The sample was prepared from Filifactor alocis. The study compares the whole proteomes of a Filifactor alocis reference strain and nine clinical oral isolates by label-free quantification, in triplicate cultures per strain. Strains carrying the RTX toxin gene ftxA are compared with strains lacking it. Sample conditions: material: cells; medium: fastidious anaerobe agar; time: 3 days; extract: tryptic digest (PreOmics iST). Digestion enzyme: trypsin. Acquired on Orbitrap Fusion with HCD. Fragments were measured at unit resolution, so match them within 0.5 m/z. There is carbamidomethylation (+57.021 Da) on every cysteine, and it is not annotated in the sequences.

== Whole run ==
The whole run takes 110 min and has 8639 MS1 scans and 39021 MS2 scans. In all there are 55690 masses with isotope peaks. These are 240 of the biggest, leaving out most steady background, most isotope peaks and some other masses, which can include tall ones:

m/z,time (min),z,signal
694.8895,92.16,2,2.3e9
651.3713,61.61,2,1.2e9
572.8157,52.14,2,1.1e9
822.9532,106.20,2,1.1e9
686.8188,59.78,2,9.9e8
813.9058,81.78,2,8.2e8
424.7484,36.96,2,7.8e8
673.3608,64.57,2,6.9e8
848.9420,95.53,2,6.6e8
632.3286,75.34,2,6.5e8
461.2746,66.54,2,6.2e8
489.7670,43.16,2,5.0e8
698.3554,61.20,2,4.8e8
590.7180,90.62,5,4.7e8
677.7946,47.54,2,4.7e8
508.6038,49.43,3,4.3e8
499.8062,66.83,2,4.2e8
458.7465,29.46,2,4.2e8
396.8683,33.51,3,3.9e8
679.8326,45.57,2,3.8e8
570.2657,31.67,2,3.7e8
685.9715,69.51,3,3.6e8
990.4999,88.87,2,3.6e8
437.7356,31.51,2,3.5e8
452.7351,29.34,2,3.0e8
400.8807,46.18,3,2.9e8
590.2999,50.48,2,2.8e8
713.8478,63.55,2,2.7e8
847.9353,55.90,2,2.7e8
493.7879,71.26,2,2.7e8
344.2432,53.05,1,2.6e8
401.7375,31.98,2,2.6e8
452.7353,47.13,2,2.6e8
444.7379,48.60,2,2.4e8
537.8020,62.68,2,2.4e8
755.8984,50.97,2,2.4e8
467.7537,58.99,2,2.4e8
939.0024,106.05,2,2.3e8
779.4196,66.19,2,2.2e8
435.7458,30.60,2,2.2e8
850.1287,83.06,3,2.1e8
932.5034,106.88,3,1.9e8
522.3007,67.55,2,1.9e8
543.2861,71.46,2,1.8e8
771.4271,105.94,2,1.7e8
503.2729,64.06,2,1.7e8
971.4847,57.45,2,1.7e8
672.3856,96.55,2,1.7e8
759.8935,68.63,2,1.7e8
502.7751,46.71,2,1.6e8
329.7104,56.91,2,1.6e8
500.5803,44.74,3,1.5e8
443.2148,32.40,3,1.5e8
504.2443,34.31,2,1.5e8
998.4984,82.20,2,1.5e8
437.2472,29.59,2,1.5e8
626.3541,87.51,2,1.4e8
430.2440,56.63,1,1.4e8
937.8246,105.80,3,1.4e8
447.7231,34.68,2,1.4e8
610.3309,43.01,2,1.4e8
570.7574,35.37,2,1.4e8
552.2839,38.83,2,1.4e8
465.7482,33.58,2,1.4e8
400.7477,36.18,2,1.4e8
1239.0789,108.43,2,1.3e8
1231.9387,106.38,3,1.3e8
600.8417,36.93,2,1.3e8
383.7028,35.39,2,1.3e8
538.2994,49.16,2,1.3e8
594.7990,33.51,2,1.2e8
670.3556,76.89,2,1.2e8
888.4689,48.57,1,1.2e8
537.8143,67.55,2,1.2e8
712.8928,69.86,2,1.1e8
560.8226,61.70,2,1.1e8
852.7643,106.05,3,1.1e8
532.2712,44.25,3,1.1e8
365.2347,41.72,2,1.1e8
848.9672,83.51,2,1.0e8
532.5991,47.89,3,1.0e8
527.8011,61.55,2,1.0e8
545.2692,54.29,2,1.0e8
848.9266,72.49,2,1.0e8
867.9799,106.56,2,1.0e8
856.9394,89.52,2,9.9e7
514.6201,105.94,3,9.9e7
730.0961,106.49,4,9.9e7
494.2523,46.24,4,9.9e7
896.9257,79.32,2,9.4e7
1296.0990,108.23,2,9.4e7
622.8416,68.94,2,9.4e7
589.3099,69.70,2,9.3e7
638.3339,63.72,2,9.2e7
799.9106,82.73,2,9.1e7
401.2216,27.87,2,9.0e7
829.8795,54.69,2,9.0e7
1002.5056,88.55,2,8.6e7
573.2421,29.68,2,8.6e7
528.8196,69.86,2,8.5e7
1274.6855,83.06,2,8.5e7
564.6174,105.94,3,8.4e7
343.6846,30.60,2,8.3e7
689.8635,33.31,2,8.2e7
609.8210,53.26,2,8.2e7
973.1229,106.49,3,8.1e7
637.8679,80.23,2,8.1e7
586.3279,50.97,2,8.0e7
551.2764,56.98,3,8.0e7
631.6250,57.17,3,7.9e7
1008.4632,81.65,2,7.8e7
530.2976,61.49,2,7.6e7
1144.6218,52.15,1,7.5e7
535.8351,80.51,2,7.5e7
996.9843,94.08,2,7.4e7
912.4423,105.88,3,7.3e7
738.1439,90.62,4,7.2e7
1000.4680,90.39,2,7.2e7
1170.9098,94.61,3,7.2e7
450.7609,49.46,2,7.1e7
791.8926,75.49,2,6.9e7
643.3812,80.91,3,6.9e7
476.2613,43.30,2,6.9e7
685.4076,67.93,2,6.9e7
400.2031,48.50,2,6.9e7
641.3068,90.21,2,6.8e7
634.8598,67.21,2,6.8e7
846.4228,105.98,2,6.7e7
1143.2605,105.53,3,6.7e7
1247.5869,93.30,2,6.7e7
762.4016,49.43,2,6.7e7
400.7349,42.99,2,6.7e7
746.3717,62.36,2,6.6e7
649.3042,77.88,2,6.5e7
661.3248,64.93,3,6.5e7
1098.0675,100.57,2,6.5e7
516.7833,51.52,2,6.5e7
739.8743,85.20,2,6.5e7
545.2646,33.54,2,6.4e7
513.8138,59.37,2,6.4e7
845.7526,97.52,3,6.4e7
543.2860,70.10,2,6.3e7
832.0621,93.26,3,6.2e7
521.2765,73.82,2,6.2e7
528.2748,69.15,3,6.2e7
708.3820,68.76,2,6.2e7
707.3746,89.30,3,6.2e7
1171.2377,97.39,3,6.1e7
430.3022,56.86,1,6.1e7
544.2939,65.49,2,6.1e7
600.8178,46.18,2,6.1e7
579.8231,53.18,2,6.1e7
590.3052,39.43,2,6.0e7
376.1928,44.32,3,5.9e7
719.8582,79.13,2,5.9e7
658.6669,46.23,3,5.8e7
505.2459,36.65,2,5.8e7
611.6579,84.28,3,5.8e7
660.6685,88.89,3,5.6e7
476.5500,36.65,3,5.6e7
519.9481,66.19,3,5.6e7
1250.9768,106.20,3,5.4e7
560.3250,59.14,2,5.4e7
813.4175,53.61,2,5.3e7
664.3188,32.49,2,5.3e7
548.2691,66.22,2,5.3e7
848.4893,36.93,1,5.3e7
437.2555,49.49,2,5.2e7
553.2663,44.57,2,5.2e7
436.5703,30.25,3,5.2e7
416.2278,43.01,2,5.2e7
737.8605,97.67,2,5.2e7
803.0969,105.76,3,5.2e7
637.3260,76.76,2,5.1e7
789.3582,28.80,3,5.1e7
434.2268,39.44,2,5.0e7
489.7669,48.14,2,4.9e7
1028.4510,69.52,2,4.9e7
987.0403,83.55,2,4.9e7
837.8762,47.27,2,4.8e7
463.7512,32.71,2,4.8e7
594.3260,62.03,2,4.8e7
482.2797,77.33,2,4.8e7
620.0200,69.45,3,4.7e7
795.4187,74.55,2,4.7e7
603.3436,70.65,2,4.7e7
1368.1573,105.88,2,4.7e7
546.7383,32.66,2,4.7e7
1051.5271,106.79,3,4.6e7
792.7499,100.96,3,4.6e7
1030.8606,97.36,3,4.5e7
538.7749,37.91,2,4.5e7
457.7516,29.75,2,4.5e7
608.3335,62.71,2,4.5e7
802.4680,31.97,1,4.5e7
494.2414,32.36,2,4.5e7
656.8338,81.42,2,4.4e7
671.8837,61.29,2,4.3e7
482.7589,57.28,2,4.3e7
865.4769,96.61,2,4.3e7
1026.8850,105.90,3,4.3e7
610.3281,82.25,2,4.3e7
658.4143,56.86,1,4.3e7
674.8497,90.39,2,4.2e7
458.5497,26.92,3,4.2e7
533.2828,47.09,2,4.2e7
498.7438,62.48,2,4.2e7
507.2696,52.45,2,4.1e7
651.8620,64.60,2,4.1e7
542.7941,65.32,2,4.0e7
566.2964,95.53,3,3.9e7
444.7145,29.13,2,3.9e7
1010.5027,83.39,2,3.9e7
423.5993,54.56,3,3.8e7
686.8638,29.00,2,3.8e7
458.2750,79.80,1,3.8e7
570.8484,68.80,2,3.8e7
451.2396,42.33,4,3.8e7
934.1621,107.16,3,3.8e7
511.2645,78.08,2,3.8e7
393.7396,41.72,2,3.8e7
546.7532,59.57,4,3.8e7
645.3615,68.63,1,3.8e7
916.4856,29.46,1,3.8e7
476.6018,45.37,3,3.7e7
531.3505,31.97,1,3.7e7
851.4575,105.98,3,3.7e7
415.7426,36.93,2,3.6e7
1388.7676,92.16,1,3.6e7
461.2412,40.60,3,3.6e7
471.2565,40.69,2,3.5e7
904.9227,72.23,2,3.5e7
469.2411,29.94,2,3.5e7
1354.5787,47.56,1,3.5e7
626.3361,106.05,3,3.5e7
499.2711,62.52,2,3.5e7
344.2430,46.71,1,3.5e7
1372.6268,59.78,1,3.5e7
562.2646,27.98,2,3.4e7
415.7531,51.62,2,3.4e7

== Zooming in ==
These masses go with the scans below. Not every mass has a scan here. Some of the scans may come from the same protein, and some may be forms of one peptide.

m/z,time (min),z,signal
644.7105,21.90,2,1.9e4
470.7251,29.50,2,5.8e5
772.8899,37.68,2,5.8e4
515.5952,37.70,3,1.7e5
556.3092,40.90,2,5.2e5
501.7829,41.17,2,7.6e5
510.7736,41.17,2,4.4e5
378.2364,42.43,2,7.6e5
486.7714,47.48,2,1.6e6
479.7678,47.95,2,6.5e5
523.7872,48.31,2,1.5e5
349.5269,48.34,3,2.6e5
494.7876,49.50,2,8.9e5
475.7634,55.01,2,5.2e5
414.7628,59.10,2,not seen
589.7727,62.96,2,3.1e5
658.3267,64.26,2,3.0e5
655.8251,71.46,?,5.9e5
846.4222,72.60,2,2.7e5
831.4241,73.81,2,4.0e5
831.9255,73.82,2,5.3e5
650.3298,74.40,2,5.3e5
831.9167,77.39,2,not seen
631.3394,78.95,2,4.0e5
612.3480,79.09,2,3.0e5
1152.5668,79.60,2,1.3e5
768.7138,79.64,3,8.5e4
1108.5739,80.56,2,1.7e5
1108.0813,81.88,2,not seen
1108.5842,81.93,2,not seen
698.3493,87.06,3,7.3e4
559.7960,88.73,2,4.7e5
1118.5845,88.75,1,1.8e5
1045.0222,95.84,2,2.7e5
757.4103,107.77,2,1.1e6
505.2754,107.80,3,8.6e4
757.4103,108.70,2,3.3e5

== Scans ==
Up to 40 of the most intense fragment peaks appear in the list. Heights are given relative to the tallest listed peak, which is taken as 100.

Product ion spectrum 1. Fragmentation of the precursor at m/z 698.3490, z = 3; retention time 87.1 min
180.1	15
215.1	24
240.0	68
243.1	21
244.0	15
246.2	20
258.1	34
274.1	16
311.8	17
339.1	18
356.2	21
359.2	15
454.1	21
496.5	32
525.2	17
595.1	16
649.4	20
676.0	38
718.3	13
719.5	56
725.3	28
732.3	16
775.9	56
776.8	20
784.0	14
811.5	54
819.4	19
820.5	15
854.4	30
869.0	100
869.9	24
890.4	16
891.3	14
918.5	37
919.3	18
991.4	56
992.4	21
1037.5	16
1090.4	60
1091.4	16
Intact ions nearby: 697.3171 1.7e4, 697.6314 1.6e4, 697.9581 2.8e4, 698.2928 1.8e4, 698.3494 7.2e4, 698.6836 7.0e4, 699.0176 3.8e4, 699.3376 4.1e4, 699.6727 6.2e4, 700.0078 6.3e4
Matches:
- EQVDALSFIVHETTAYNR (almost certain)
From: Elongation factor 4 (lepA, D6GR22)
Fragment ions: 240.0: b_2-H2O | 258.1: b_2 | 339.1: b_3-H2O | 454.1: b_4-H2O | 496.5: y_8 2+ | 525.2: b_5-H2O | 676.0: y_11 2+ | 719.5: y_12 2+ | 725.3: y_6 | 775.9: y_13 2+ | 811.5: y_14 2+ | 854.4: y_7 | 869.0: y_15 2+ | 890.4: b_8 | 918.5: y_16 2+ | 991.4: y_8 | 992.4: y_8 iso1 | 1090.4: y_9 | 1091.4: y_9 iso1

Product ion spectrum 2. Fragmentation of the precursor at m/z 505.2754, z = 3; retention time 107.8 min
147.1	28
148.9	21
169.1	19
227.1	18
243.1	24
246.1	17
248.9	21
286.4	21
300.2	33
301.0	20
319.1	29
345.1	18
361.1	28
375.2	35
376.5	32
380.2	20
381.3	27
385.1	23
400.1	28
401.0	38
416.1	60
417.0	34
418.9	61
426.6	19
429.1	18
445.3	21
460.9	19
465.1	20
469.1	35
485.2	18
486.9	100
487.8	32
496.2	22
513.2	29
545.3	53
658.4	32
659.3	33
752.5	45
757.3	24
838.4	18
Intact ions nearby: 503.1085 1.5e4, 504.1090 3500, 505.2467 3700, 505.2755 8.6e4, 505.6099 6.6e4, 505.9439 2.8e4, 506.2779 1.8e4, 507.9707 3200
Matches:
- DGLNIEDVLEAVVK (almost certain)
From: Elongation factor 4 (lepA, D6GR22)
Fragment ions: 147.1: y_1 | 246.1: y_2 | 345.1: y_3 | 400.1: b_4 | 416.1: y_4 | 429.1: b_8 2+ | 485.2: b_9 2+ or a_5 | 496.2: b_5-NH3 | 513.2: b_5 | 545.3: y_5 | 658.4: y_6 | 757.3: y_7 or b_7

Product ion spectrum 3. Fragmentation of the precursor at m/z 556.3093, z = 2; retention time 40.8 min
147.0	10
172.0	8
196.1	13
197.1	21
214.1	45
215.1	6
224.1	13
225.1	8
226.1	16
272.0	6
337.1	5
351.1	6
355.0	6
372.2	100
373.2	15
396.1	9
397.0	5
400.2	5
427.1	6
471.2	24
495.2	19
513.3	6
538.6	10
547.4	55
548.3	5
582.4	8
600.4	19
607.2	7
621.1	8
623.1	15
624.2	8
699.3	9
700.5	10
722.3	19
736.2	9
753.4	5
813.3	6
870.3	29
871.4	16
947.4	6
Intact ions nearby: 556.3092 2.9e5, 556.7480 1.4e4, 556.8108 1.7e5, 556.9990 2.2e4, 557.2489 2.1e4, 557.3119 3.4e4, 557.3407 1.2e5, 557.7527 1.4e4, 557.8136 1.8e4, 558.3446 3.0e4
Matches:
- QIGNVEVPQK (almost certain)
From: Elongation factor 4 (lepA, D6GR22)
Fragment ions: 147.0: y_1 | 214.1: a_2 | 224.1: b_2-H2O | 372.2: y_3 | 373.2: y_3 iso1 | 396.1: b_4-NH3 | 471.2: y_4 | 495.2: b_5-NH3 | 547.4: p-H2O 2+ | 600.4: y_5 | 623.1: b_6-H2O | 699.3: y_6 | 722.3: b_7-H2O | 813.3: y_7 | 870.3: y_8 | 871.4: y_8 iso1 | 947.4: b_9-H2O

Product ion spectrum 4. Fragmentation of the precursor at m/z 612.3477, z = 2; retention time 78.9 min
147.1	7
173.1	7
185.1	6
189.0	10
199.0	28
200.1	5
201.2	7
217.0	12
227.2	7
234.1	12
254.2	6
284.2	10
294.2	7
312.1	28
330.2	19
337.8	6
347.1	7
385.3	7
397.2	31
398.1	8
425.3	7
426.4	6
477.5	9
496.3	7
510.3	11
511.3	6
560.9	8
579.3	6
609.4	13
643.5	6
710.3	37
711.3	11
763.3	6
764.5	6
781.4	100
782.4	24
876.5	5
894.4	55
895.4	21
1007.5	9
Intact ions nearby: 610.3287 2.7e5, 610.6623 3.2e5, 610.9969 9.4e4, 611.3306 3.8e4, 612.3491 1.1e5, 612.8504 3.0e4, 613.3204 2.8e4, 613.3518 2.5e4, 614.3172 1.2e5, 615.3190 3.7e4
Matches:
- ESIIATVLYSK (almost certain)
From: YbbR-like protein (HMPREF0389_00367, D6GS11)
Fragment ions: 147.1: y_1 | 189.0: a_2 | 199.0: b_2-H2O | 217.0: b_2 | 234.1: y_2 | 312.1: b_3-H2O | 330.2: b_3 | 397.2: y_3 | 398.1: y_3 iso1 | 425.3: b_4-H2O | 496.3: b_5-H2O | 510.3: y_4 | 609.4: y_5 | 710.3: y_6 | 711.3: y_6 iso1 | 763.3: y_7-H2O | 764.5: y_7-NH3 | 781.4: y_7 | 782.4: y_7 iso1 | 876.5: y_8-H2O | 894.4: y_8 | 895.4: y_8 iso1 | 1007.5: y_9

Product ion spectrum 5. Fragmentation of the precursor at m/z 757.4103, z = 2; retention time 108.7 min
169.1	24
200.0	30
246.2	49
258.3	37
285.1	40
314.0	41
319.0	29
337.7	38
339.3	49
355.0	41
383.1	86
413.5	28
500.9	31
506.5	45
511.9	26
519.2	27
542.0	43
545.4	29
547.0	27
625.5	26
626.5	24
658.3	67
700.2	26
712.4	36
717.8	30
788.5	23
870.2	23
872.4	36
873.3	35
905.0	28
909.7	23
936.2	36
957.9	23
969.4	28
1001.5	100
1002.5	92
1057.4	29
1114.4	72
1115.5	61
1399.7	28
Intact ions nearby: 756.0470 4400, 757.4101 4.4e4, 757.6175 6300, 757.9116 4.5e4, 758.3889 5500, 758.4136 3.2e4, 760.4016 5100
The same neutral mass as scan 2, at another charge. Shared peaks include scan 2's y_2, y_5 and y_6.
Matches:
- DGLNIEDVLEAVVK (almost certain)
From: Elongation factor 4 (lepA, D6GR22)
Fragment ions: 246.2: y_2 | 258.3: a_3 | 383.1: b_4-NH3 | 545.4: y_5 | 658.3: y_6 | 700.2: y_13 2+ | 872.4: y_8 | 969.4: b_9 | 1001.5: y_9 | 1114.4: y_10 | 1115.5: y_10 iso1

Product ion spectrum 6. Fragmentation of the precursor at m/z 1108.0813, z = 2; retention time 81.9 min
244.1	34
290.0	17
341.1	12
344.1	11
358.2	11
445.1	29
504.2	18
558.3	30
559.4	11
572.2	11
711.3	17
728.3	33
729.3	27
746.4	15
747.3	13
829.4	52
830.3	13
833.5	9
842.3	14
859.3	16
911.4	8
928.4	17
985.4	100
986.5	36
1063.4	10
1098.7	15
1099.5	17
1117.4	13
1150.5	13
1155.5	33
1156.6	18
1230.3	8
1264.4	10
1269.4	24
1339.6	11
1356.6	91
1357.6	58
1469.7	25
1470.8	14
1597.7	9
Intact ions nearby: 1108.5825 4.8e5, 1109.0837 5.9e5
Matches:
- SSDITNQISNGIGVTGIISNPK (almost certain)
From: YbbR-like protein (HMPREF0389_00367, D6GS11)
Fragment ions: 244.1: y_2 | 290.0: b_3 | 341.1: y_3-NH3 | 358.2: y_3 | 445.1: y_4 | 504.2: b_5 | 558.3: y_5 | 559.4: y_5 iso1 | 711.3: y_7-NH3 | 728.3: y_7 | 746.4: b_7 | 829.4: y_8 | 830.3: y_8 iso1 | 842.3: b_8-NH3 | 859.3: b_8 | 911.4: y_9-NH3 | 928.4: y_9 | 985.4: y_10 | 986.5: y_10 iso1 | 1117.4: b_11 | 1155.5: y_12 | 1156.6: y_12 iso1 | 1339.6: y_14-NH3 | 1356.6: y_14 | 1357.6: y_14 iso1 | 1469.7: y_15 | 1470.8: y_15 iso1 | 1597.7: y_16

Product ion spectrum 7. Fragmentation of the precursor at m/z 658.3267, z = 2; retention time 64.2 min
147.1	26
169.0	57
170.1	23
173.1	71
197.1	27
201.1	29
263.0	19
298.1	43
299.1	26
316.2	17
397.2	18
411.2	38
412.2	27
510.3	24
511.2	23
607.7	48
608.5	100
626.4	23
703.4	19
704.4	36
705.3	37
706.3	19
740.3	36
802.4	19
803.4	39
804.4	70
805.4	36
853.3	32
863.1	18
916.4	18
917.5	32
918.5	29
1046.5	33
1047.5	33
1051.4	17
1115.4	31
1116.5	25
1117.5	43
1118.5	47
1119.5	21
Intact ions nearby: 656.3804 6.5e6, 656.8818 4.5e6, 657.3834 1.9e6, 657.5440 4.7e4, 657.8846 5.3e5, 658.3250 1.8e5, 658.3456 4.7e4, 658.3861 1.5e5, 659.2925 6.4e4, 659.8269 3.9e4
Matches:
- SLDM(+15.99)LTEVYTK (almost certain)
From: YbbR-like protein (HMPREF0389_00367, D6GS11)
Fragment ions: 147.1: y_1 | 173.1: a_2 | 201.1: b_2 | 298.1: b_3-H2O | 316.2: b_3 | 411.2: y_3 | 510.3: y_4 | 740.3: y_6 | 853.3: y_7 | 1115.4: y_9 | 1116.5: y_9 iso1

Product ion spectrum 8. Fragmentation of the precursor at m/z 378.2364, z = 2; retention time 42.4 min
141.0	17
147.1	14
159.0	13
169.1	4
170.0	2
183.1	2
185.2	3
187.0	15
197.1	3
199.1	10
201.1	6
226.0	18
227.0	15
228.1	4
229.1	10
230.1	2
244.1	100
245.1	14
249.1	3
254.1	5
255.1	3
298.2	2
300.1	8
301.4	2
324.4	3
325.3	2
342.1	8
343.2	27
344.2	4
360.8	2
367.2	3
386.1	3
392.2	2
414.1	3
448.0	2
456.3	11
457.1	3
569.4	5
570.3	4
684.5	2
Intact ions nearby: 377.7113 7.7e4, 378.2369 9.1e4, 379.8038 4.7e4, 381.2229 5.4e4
Matches:
- ADIIVPK (almost certain)
From: Elongation factor 4 (lepA, D6GR22)
Fragment ions: 147.1: y_1 | 159.0: a_2 | 169.1: b_2-H2O | 187.0: b_2 | 226.0: y_2-H2O | 229.1: y_4 2+ | 244.1: y_2 | 300.1: b_3 | 343.2: y_3 | 456.3: y_4 | 457.1: y_4 iso1 | 569.4: y_5 | 684.5: y_6

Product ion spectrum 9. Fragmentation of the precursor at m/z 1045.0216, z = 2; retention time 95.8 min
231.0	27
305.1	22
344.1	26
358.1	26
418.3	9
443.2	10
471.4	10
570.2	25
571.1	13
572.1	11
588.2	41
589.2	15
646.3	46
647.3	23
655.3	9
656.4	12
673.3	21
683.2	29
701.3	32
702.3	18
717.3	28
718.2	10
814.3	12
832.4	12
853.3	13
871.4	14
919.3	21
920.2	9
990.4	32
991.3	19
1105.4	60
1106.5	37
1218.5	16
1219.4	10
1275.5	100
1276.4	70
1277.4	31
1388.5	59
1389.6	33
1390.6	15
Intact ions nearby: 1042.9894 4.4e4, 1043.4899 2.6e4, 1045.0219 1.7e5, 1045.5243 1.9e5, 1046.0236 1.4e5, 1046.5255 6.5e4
Matches:
- TEIEDIIGLDASDAPMISAK (almost certain)
From: Elongation factor 4 (lepA, D6GR22)
Fragment ions: 231.0: b_2 | 305.1: y_3 | 344.1: b_3 | 418.3: y_4 | 570.2: b_5-H2O | 588.2: b_5 | 589.2: b_5 iso1 | 646.3: y_6 | 647.3: y_6 iso1 | 683.2: b_6-H2O | 701.3: b_6 | 702.3: b_6 iso1 | 717.3: y_7 | 718.2: y_7 iso1 | 814.3: b_7 | 832.4: y_8 | 853.3: b_8-H2O | 871.4: b_8 | 919.3: y_9 | 920.2: y_9 iso1 | 990.4: y_10 | 991.3: y_10 iso1 | 1105.4: y_11 | 1106.5: y_11 iso1 | 1218.5: y_12 | 1219.4: y_12 iso1 | 1275.5: y_13 | 1276.4: y_13 iso1 | 1388.5: y_14 | 1389.6: y_14 iso1

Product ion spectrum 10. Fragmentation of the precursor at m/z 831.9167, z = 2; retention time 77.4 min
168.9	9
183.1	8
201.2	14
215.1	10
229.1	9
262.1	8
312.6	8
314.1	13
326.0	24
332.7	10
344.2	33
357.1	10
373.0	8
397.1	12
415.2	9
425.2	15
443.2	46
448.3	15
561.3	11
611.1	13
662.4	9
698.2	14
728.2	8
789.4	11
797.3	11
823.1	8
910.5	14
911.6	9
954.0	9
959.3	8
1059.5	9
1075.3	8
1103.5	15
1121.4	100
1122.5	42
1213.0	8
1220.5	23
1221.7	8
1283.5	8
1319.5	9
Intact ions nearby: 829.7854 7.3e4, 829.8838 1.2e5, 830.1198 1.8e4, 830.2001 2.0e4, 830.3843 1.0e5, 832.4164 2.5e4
Matches:
- EVDVVPNIVSYN(+0.98)GEK (highly likely)
From: YbbR-like protein (HMPREF0389_00367, D6GS11)
Fragment ions: 201.2: a_2 | 229.1: b_2 | 326.0: b_3-H2O | 344.2: b_3 | 415.2: a_4 | 425.2: b_4-H2O | 443.2: b_4 | 448.3: y_4 | 561.3: y_10 2+ | 611.1: y_5 | 698.2: y_6 | 797.3: y_7 | 823.1: p-H2O 2+ | 910.5: y_8 | 911.6: y_8 iso1 | 1103.5: y_10-H2O | 1121.4: y_10 | 1122.5: y_10 iso1 | 1220.5: y_11 | 1221.7: y_11 iso1 | 1319.5: y_12

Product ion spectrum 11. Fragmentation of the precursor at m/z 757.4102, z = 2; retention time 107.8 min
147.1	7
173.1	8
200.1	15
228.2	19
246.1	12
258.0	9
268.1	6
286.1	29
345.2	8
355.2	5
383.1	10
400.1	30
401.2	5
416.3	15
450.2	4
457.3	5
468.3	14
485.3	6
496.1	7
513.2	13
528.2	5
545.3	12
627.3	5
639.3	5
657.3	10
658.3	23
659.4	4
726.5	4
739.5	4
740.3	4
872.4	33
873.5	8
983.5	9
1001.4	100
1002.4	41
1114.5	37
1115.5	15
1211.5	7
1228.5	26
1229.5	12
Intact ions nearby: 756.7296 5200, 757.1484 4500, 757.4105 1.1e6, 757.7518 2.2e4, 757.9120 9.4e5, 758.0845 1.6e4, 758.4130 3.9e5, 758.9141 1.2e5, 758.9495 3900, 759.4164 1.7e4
The same precursor as scan 5. The peaks in common include scan 5's y_2, y_5, y_6, y_8, y_9 and y_10.
Matches:
- DGLNIEDVLEAVVK (almost certain)
From: Elongation factor 4 (lepA, D6GR22)
Fragment ions: 147.1: y_1 | 173.1: b_2 | 228.2: y_2-H2O | 246.1: y_2 | 258.0: a_3 | 268.1: b_3-H2O | 286.1: b_3 | 345.2: y_3 | 383.1: b_4-NH3 | 400.1: b_4 | 401.2: b_4 iso1 | 416.3: y_4 | 485.3: a_5 | 496.1: b_5-NH3 | 513.2: b_5 | 528.2: y_5-NH3 | 545.3: y_5 | 658.3: y_6 | 659.4: y_6 iso1 | 739.5: y_7-H2O | 872.4: y_8 | 873.5: y_8 iso1 | 983.5: y_9-H2O | 1001.4: y_9 | 1002.4: y_9 iso1 | 1114.5: y_10 | 1115.5: y_10 iso1 | 1211.5: y_11-NH3 | 1228.5: y_11 | 1229.5: y_11 iso1

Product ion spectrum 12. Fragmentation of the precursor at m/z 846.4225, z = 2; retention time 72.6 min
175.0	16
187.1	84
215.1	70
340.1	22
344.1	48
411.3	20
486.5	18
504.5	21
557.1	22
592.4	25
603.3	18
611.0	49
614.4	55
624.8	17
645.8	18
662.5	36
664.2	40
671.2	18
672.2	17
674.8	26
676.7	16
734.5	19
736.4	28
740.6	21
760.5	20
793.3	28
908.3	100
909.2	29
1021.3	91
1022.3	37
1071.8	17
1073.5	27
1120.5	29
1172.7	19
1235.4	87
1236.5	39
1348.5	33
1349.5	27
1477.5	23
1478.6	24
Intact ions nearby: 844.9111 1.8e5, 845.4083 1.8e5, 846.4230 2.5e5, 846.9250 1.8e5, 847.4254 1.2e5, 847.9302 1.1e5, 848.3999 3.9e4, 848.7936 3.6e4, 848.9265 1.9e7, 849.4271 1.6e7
Matches:
- TIEIDVIDESTTAER (almost certain)
From: YbbR-like protein (HMPREF0389_00367, D6GS11)
Fragment ions: 175.0: y_1 | 187.1: a_2 | 215.1: b_2 | 344.1: b_3 | 664.2: y_6 | 671.2: b_6 | 674.8: y_12 2+ | 793.3: y_7 | 908.3: y_8 | 909.2: y_8 iso1 | 1021.3: y_9 | 1022.3: y_9 iso1 | 1120.5: y_10 | 1235.4: y_11 | 1236.5: y_11 iso1 | 1348.5: y_12 | 1349.5: y_12 iso1 | 1477.5: y_13 | 1478.6: y_13 iso1

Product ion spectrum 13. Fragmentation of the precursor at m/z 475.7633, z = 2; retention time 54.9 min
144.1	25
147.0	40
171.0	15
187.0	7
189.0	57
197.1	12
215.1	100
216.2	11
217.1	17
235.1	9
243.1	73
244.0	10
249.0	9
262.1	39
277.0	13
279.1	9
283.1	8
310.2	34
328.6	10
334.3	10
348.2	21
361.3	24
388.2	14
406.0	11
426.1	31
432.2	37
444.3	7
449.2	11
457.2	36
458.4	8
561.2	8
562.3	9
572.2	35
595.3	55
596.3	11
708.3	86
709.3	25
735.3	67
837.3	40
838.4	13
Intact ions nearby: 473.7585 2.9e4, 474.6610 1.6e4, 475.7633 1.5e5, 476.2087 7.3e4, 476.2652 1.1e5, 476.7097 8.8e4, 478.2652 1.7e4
Matches:
- LELYAVDK (almost certain)
From: YbbR-like protein (HMPREF0389_00367, D6GS11)
Fragment ions: 147.0: y_1 | 215.1: a_2 | 243.1: b_2 | 262.1: y_2 | 361.3: y_3 | 432.2: y_4 | 562.3: a_5 | 572.2: b_5-H2O | 595.3: y_5 | 596.3: y_5 iso1 | 708.3: y_6 | 709.3: y_6 iso1 | 837.3: y_7 | 838.4: y_7 iso1

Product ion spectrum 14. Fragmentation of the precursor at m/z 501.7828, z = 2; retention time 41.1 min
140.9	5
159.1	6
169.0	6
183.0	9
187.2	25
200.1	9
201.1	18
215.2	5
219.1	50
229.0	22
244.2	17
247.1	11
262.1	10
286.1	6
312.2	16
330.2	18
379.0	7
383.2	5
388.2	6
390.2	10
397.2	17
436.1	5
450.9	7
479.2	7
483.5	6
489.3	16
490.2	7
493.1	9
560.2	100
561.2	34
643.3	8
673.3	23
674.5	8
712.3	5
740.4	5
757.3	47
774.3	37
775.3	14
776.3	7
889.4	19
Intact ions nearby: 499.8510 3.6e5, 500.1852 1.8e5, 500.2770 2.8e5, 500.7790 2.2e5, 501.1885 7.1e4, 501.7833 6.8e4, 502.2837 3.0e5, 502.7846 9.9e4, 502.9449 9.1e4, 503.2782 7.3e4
Matches:
- LDTIAVQSR (almost certain)
From: YbbR-like protein (HMPREF0389_00367, D6GS11)
Fragment ions: 201.1: a_2 | 229.0: b_2 | 262.1: y_2 | 312.2: b_3-H2O | 330.2: b_3 | 390.2: y_3 | 489.3: y_4 | 560.2: y_5 | 561.2: y_5 iso1 | 673.3: y_6 | 674.5: y_6 iso1 | 757.3: y_7-NH3 | 774.3: y_7 | 775.3: y_7 iso1 | 889.4: y_8

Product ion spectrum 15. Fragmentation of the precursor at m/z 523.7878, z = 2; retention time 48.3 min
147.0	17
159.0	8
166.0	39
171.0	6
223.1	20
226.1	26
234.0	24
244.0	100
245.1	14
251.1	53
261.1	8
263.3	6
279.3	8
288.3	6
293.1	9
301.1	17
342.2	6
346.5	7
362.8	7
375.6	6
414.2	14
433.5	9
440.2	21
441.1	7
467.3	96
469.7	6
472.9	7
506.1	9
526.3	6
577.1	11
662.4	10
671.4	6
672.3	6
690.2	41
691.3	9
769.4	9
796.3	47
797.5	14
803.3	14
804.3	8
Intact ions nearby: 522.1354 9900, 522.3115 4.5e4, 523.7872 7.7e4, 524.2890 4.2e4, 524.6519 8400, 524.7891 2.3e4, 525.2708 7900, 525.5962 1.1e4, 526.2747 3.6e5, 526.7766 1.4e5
Matches:
- IHYEFIPK (almost certain)
From: YbbR-like protein (HMPREF0389_00367, D6GS11)
Fragment ions: 147.0: y_1 | 223.1: a_2 | 226.1: y_2-H2O | 234.0: b_2-NH3 | 244.0: y_2 | 251.1: b_2 | 414.2: b_3 | 467.3: y_7 2+ | 690.2: b_5 | 691.3: b_5 iso1 | 796.3: y_6 | 797.5: y_6 iso1 | 803.3: b_6 | 804.3: b_6 iso1

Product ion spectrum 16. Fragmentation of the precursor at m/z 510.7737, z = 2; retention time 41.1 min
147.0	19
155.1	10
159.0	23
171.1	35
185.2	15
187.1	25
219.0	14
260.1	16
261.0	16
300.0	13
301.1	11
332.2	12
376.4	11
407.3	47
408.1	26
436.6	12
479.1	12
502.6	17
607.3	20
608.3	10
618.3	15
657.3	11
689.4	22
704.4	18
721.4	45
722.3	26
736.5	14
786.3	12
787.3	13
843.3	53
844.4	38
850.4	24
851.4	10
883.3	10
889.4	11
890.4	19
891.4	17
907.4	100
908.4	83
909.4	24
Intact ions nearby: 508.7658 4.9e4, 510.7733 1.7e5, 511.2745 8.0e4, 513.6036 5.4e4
Matches:
- IGENTVM(+15.99)LK (almost certain)
From: YbbR-like protein (HMPREF0389_00367, D6GS11)
Fragment ions: 147.0: y_1 | 171.1: b_2 | 260.1: y_2 | 300.0: b_3 | 407.3: y_3 | 607.3: y_5 | 608.3: y_5 iso1 | 704.4: y_6-NH3 | 721.4: y_6 | 722.3: y_6 iso1 | 850.4: y_7 | 851.4: y_7 iso1 | 889.4: y_8-H2O | 890.4: y_8-NH3 | 907.4: y_8

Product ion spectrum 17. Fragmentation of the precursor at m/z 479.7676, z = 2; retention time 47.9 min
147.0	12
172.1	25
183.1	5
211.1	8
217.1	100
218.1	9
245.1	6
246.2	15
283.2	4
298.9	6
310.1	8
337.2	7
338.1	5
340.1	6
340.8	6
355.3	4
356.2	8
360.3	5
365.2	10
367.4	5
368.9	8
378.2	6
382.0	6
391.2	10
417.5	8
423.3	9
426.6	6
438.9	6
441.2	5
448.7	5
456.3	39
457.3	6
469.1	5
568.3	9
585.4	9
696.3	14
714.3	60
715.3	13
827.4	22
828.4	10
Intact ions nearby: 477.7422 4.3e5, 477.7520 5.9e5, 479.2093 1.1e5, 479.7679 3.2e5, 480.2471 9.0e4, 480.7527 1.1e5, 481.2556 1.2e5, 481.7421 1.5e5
Matches:
- MIEEPIVK (almost certain)
From: Elongation factor 4 (lepA, D6GR22)
Fragment ions: 147.0: y_1 | 217.1: a_2 | 245.1: b_2 | 246.2: y_2 | 356.2: b_3-H2O | 456.3: y_4 | 457.3: y_4 iso1 | 568.3: y_5-NH3 | 585.4: y_5 | 696.3: y_6-H2O | 714.3: y_6 | 715.3: y_6 iso1 | 827.4: y_7 | 828.4: y_7 iso1

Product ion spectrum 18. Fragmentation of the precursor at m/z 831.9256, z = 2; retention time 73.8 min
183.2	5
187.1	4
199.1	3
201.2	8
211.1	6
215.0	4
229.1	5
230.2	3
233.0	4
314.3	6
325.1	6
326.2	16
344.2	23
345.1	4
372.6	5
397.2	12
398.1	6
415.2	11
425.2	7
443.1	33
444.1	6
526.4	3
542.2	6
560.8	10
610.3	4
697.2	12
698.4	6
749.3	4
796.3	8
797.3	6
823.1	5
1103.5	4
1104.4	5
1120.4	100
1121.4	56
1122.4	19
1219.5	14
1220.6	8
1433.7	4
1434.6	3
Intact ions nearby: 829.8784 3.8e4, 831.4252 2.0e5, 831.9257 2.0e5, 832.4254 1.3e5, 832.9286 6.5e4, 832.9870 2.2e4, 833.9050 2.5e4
Matches:
- EVDVVPNIVSYNGEK via the M+1 peak (almost certain)
From: YbbR-like protein (HMPREF0389_00367, D6GS11)
Fragment ions: 211.1: b_2-H2O | 229.1: b_2 | 326.2: b_3-H2O | 344.2: b_3 | 415.2: a_4 | 425.2: b_4-H2O | 443.1: b_4 | 444.1: b_4 iso1 | 542.2: b_5 | 560.8: y_10 2+ | 697.2: y_6 | 698.4: y_6 iso1 | 796.3: y_7 | 1103.5: y_10-NH3 | 1120.4: y_10 | 1121.4: y_10 iso1 | 1219.5: y_11 | 1220.6: y_11 iso1 | 1433.7: y_13 | 1434.6: y_13 iso1

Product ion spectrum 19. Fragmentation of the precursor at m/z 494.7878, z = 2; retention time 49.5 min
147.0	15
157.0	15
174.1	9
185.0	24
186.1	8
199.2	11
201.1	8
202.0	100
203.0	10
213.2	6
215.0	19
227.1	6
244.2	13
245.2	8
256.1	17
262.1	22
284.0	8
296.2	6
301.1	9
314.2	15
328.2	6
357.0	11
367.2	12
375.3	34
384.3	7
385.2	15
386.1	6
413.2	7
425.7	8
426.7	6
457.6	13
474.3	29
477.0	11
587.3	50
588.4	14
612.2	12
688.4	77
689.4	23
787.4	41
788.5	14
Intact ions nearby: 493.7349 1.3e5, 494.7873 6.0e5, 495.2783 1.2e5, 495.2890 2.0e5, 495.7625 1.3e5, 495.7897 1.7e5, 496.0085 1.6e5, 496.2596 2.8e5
Matches:
- SNVTIVLDK (almost certain)
From: YbbR-like protein (HMPREF0389_00367, D6GS11)
Fragment ions: 147.0: y_1 | 174.1: a_2 | 185.0: b_2-NH3 | 202.0: b_2 | 244.2: y_2-H2O | 262.1: y_2 | 284.0: b_3-NH3 | 301.1: b_3 | 375.3: y_3 | 385.2: y_7-H2O 2+ or b_4-NH3 | 474.3: y_4 | 587.3: y_5 | 588.4: y_5 iso1 | 688.4: y_6 | 689.4: y_6 iso1 | 787.4: y_7 | 788.5: y_7 iso1

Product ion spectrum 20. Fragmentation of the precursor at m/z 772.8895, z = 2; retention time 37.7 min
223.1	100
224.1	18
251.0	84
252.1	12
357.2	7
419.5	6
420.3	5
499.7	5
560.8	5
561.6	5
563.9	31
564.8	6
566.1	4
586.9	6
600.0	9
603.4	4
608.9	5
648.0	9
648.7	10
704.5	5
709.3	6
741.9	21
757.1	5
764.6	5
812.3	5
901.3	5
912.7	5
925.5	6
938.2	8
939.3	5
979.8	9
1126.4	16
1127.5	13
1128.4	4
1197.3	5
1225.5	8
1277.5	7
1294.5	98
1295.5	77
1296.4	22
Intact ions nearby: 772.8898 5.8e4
Matches:
- HIPAPQGDENEPLK (almost certain)
From: Elongation factor 4 (lepA, D6GR22)
Fragment ions: 223.1: a_2 | 251.0: b_2 | 357.2: y_3 | 563.9: y_10 2+ | 600.0: y_5 | 648.0: y_12 2+ | 704.5: y_13 2+ | 901.3: y_8 | 1126.4: y_10 | 1127.5: y_10 iso1 | 1197.3: y_11 | 1277.5: y_12-NH3 | 1294.5: y_12 | 1295.5: y_12 iso1

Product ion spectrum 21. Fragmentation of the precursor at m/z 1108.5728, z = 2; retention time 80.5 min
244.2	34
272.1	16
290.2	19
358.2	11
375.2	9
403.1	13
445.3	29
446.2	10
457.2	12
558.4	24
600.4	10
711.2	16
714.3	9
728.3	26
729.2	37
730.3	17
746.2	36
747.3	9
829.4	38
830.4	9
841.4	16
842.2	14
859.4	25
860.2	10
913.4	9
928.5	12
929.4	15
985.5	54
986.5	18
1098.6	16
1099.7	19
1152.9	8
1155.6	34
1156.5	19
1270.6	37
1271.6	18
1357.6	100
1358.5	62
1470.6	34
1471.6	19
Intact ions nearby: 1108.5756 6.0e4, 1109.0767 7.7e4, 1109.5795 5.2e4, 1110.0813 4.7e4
Against scan 6, this peptide measures about 0.98 Da heavier. The peaks in common include that scan's y_2, y_3, y_4, y_5, y_8, y_9, y_10 and y_12.
Matches:
- SSDITNQISN(+0.98)GIGVTGIISNPK (highly likely)
From: YbbR-like protein (HMPREF0389_00367, D6GS11)
Fragment ions: 244.2: y_2 | 272.1: b_3-H2O | 290.2: b_3 | 358.2: y_3 | 375.2: a_4 | 403.1: b_4 | 445.3: y_4 | 446.2: y_4 iso1 | 558.4: y_5 | 600.4: b_6-H2O | 711.2: y_7-NH3 | 728.3: y_7 or b_7-H2O | 729.2: b_7-NH3 | 730.3: b_7-NH3 iso1 | 746.2: b_7 | 747.3: b_7 iso1 | 829.4: y_8 | 830.4: y_8 iso1 | 841.4: b_8-H2O | 859.4: b_8 | 860.2: b_8 iso1 | 928.5: y_9 | 929.4: b_9-NH3 | 985.5: y_10 | 986.5: y_10 iso1 | 1098.6: y_11 | 1099.7: p-H2O 2+ | 1155.6: y_12 | 1156.5: y_12 iso1 | 1270.6: y_13 | 1357.6: y_14 | 1358.5: y_14 iso1 | 1470.6: y_15

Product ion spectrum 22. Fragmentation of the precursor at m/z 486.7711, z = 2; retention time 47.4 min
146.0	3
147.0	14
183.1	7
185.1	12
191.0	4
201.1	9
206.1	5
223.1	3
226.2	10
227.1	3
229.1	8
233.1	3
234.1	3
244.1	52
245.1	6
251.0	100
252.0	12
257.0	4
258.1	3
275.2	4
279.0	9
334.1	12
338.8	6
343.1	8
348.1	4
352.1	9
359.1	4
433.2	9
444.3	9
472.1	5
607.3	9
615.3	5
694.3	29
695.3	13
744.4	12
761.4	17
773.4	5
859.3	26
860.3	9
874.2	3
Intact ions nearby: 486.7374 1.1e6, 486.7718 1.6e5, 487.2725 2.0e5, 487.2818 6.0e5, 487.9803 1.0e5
Matches:
- IDENILQK (highly likely)
From: YbbR-like protein (HMPREF0389_00367, D6GS11)
Fragment ions: 147.0: y_1 | 201.1: a_2 | 229.1: b_2 | 251.0: y_4 2+ | 257.0: y_2-H2O | 275.2: y_2 | 472.1: b_4 | 615.3: y_5 | 744.4: y_6 | 859.3: y_7 | 860.3: y_7 iso1

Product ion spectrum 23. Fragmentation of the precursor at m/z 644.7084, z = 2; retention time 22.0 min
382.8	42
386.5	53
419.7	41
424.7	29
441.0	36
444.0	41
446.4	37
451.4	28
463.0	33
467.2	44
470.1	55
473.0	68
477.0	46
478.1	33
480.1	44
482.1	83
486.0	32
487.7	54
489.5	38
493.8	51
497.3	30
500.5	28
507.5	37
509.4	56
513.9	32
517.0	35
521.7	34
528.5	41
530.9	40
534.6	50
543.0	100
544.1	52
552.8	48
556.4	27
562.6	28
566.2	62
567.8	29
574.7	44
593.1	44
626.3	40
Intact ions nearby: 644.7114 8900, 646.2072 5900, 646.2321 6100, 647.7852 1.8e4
Matches: no peptide assigned

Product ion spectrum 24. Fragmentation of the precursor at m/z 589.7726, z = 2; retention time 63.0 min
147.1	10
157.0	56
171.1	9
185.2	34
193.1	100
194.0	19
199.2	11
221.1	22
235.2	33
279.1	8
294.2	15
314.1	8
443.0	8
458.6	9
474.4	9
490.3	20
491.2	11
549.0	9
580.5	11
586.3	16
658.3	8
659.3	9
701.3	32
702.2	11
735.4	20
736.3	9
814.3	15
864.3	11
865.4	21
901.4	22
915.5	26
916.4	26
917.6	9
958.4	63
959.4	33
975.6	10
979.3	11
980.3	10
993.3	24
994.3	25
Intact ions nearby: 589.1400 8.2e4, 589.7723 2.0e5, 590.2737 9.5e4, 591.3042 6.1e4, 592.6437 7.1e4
Matches:
- GYGSLDYEFK (almost certain)
From: Elongation factor 4 (lepA, D6GR22)
Fragment ions: 147.1: y_1 | 193.1: a_2 | 221.1: b_2 | 294.2: y_2 | 586.3: y_4 | 701.3: y_5 | 702.2: y_5 iso1 | 814.3: y_6 | 901.4: y_7 | 958.4: y_8 | 959.4: y_8 iso1

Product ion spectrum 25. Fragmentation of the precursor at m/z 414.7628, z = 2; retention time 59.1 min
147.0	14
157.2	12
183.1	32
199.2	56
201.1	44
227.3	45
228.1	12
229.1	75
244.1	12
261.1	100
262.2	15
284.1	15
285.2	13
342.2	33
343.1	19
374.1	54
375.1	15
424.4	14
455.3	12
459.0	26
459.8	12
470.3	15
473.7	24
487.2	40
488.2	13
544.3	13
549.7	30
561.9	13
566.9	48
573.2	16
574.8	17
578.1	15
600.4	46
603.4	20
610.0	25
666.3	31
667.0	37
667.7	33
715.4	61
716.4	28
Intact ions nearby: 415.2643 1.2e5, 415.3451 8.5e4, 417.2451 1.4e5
Matches:
- LDILINK (almost certain)
From: Elongation factor 4 (lepA, D6GR22)
Fragment ions: 147.0: y_1 | 201.1: a_2 | 229.1: b_2 | 244.1: y_2-NH3 or y_4 2+ | 261.1: y_2 | 342.2: b_3 | 455.3: b_4 | 470.3: y_4-NH3 | 487.2: y_4 | 488.2: y_4 iso1 | 600.4: y_5 | 715.4: y_6 | 716.4: y_6 iso1

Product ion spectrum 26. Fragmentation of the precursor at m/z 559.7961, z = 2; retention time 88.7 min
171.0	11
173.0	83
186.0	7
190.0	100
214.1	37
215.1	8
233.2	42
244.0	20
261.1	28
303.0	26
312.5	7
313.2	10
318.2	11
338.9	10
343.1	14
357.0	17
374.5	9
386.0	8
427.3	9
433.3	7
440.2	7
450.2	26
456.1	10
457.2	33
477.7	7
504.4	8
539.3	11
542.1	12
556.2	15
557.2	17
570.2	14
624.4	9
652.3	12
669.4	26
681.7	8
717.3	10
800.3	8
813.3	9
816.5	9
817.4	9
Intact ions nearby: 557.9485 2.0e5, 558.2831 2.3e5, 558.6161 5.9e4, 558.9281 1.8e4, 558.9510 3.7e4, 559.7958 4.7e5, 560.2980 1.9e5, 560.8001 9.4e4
Matches:
- VNVNEIFLGN (almost certain)
From: YbbR-like protein (HMPREF0389_00367, D6GS11)
Fragment ions: 173.0: y_2-NH3 | 186.0: a_2 | 190.0: y_2 | 214.1: b_2 | 303.0: y_3 | 313.2: b_3 | 427.3: b_4 | 433.3: y_4-NH3 | 450.2: y_4 | 539.3: b_5-NH3 | 556.2: b_5 | 652.3: b_6-NH3 | 669.4: b_6 | 816.5: b_7

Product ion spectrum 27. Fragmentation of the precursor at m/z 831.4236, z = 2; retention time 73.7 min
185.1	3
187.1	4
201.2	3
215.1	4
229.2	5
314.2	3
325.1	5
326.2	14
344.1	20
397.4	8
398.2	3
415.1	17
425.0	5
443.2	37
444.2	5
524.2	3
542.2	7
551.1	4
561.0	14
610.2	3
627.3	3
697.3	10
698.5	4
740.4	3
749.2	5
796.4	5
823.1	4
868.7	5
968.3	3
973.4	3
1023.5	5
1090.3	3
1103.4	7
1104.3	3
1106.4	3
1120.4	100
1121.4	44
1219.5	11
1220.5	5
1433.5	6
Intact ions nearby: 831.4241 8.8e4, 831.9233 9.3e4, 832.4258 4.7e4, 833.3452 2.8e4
Compared with scan 10, this peptide measures about 0.99 Da lighter. Shared peaks include that scan's b_2, b_3, b_4 and y_10 2+.
Matches:
- EVDVVPNIVSYNGEK (almost certain)
From: YbbR-like protein (HMPREF0389_00367, D6GS11)
Fragment ions: 201.2: a_2 | 229.2: b_2 | 326.2: b_3-H2O | 344.1: b_3 | 415.1: a_4 | 425.0: b_4-H2O | 443.2: b_4 | 444.2: b_4 iso1 | 524.2: b_5-H2O | 542.2: b_5 | 561.0: y_10 2+ | 610.2: y_5 | 697.3: y_6 | 796.4: y_7 | 1023.5: y_9 | 1103.4: y_10-NH3 | 1104.3: y_10-NH3 iso1 | 1120.4: y_10 | 1121.4: y_10 iso1 | 1219.5: y_11 | 1220.5: y_11 iso1 | 1433.5: y_13

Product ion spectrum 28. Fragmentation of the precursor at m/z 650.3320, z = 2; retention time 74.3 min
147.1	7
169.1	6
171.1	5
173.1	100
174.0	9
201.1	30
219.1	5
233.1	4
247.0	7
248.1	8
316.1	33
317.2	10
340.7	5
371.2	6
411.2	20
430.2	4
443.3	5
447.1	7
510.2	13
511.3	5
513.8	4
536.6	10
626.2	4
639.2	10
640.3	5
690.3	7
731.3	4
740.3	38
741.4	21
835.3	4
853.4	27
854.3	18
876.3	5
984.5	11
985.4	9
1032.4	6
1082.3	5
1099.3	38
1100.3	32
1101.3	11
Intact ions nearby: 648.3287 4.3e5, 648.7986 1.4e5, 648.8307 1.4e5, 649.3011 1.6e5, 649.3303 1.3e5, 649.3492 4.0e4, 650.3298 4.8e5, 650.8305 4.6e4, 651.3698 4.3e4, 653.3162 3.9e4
Relative to scan 7, the neutral mass is about 15.99 Da lighter. Shared peaks include scan 7's b_2, b_3, y_1, y_3, y_4, y_6 and y_7. Shifted by that mass: that scan's y_9 to 1099.3.
Matches:
- SLDMLTEVYTK (almost certain)
From: YbbR-like protein (HMPREF0389_00367, D6GS11)
Fragment ions: 147.1: y_1 | 173.1: a_2 | 201.1: b_2 | 248.1: y_2 | 316.1: b_3 | 411.2: y_3 | 447.1: b_4 | 510.2: y_4 | 511.3: y_4 iso1 | 639.2: y_5 | 640.3: y_5 iso1 | 740.3: y_6 | 741.4: y_6 iso1 | 835.3: y_7-H2O | 853.4: y_7 | 854.3: y_7 iso1 | 984.5: y_8 | 1099.3: y_9 | 1100.3: y_9 iso1

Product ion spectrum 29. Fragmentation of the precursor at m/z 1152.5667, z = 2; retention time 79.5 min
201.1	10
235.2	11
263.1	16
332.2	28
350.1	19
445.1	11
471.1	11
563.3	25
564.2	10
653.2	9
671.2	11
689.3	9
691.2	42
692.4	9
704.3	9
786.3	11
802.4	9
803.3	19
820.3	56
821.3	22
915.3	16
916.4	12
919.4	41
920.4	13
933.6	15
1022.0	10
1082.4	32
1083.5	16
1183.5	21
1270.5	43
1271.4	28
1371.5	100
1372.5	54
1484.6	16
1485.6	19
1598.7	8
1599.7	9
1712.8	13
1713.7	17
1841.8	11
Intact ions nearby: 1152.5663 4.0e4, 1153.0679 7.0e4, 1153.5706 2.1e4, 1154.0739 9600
Matches:
- VYSIENNITSTYVEGASSELK (almost certain)
From: YbbR-like protein (HMPREF0389_00367, D6GS11)
Fragment ions: 263.1: b_2 | 332.2: b_3-H2O | 350.1: b_3 | 445.1: b_4-H2O | 563.3: y_5 | 689.3: b_6-NH3 | 691.2: y_7 | 692.4: y_7 iso1 | 802.4: y_8-H2O or b_7-H2O | 803.3: y_8-NH3 or b_7-NH3 | 820.3: y_8 or b_7 | 915.3: b_8-H2O | 919.4: y_9 | 920.4: y_9 iso1 | 1082.4: y_10 | 1083.5: y_10 iso1 | 1183.5: y_11 | 1270.5: y_12 | 1271.4: y_12 iso1 | 1371.5: y_13 | 1372.5: y_13 iso1 | 1484.6: b_13 or y_14 | 1598.7: y_15 | 1599.7: y_15 iso1 | 1712.8: y_16 | 1713.7: a_16 | 1841.8: y_17

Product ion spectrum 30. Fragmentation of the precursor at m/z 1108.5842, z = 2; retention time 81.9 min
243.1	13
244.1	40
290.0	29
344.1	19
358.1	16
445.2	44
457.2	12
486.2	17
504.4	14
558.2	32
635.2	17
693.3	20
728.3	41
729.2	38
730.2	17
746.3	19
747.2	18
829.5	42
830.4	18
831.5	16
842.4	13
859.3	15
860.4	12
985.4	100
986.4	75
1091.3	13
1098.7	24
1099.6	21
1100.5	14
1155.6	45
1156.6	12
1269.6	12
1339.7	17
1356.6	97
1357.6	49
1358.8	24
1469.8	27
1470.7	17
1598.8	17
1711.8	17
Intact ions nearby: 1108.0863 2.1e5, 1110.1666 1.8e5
Matches:
- SSDITNQISNGIGVTGIISNPK via the M+1 peak (almost certain)
From: YbbR-like protein (HMPREF0389_00367, D6GS11)
Fragment ions: 244.1: y_2 | 290.0: b_3 | 358.1: y_3 | 445.2: y_4 | 486.2: b_5-H2O | 558.2: y_5 | 635.2: y_13 2+ | 728.3: y_7 | 746.3: b_7 | 829.5: y_8 | 830.4: y_8 iso1 | 842.4: b_8-NH3 | 859.3: b_8 | 985.4: y_10 | 986.4: y_10 iso1 | 1098.7: y_11 | 1155.6: y_12 | 1156.6: y_12 iso1 | 1269.6: y_13 | 1339.7: y_14-NH3 | 1356.6: y_14 | 1357.6: y_14 iso1 | 1469.8: y_15 | 1470.7: y_15 iso1 | 1711.8: y_17

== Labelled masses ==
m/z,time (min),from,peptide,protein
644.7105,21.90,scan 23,unknown,-
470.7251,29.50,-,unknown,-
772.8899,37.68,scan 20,HIPAPQGDENEPLK,lepA
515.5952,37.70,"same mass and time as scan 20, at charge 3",HIPAPQGDENEPLK,lepA
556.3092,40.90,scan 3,QIGNVEVPQK,lepA
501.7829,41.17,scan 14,LDTIAVQSR,YbbR-like protein (D6GS11)
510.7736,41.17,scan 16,IGENTVM(+15.99)LK,YbbR-like protein (D6GS11)
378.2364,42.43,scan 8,ADIIVPK,lepA
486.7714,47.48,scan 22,IDENILQK,YbbR-like protein (D6GS11)
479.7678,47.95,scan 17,MIEEPIVK,lepA
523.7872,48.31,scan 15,IHYEFIPK,YbbR-like protein (D6GS11)
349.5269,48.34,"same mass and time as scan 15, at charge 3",IHYEFIPK,YbbR-like protein (D6GS11)
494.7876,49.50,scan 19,SNVTIVLDK,YbbR-like protein (D6GS11)
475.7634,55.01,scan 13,LELYAVDK,YbbR-like protein (D6GS11)
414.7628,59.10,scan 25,LDILINK,lepA
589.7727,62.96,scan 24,GYGSLDYEFK,lepA
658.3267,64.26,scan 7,SLDM(+15.99)LTEVYTK,YbbR-like protein (D6GS11)
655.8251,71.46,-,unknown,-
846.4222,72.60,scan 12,TIEIDVIDESTTAER,YbbR-like protein (D6GS11)
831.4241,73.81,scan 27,EVDVVPNIVSYNGEK,YbbR-like protein (D6GS11)
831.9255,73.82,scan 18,EVDVVPNIVSYNGEK via the M+1 peak,YbbR-like protein (D6GS11)
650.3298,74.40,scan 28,SLDMLTEVYTK,YbbR-like protein (D6GS11)
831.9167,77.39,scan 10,EVDVVPNIVSYN(+0.98)GEK,YbbR-like protein (D6GS11)
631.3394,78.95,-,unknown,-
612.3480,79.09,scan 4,ESIIATVLYSK,YbbR-like protein (D6GS11)
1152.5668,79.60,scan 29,VYSIENNITSTYVEGASSELK,YbbR-like protein (D6GS11)
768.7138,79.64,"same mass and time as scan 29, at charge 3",VYSIENNITSTYVEGASSELK,YbbR-like protein (D6GS11)
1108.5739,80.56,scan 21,SSDITNQISN(+0.98)GIGVTGIISNPK,YbbR-like protein (D6GS11)
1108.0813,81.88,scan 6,SSDITNQISNGIGVTGIISNPK,YbbR-like protein (D6GS11)
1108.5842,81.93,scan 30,SSDITNQISNGIGVTGIISNPK via the M+1 peak,YbbR-like protein (D6GS11)
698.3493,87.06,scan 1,EQVDALSFIVHETTAYNR,lepA
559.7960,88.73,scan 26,VNVNEIFLGN,YbbR-like protein (D6GS11)
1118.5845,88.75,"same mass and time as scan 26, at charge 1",VNVNEIFLGN,YbbR-like protein (D6GS11)
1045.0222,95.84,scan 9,TEIEDIIGLDASDAPMISAK,lepA
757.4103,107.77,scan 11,DGLNIEDVLEAVVK,lepA
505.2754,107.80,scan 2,DGLNIEDVLEAVVK,lepA
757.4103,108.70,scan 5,DGLNIEDVLEAVVK,lepA

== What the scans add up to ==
- Scans 1, 2, 3, 5, 8, 9, 11, 17, 20, 24 and 25: 9 peptides of Elongation factor 4 (lepA, D6GR22). These scans cover residues 148-195, 401-415, 468-477, 487-511 and 581-590 of its 600 residues.
- Scans 4, 6, 7, 10, 12, 13, 14, 15, 16, 18, 19, 21, 22, 26, 27, 28, 29 and 30: 13 peptides of YbbR-like protein (HMPREF0389_00367, D6GS11). These scans cover residues 74-104, 111-118, 124-168, 190-197, 223-237, 258-268, 303-310, 338-348, 357-365 and 390-399 of its 399 residues.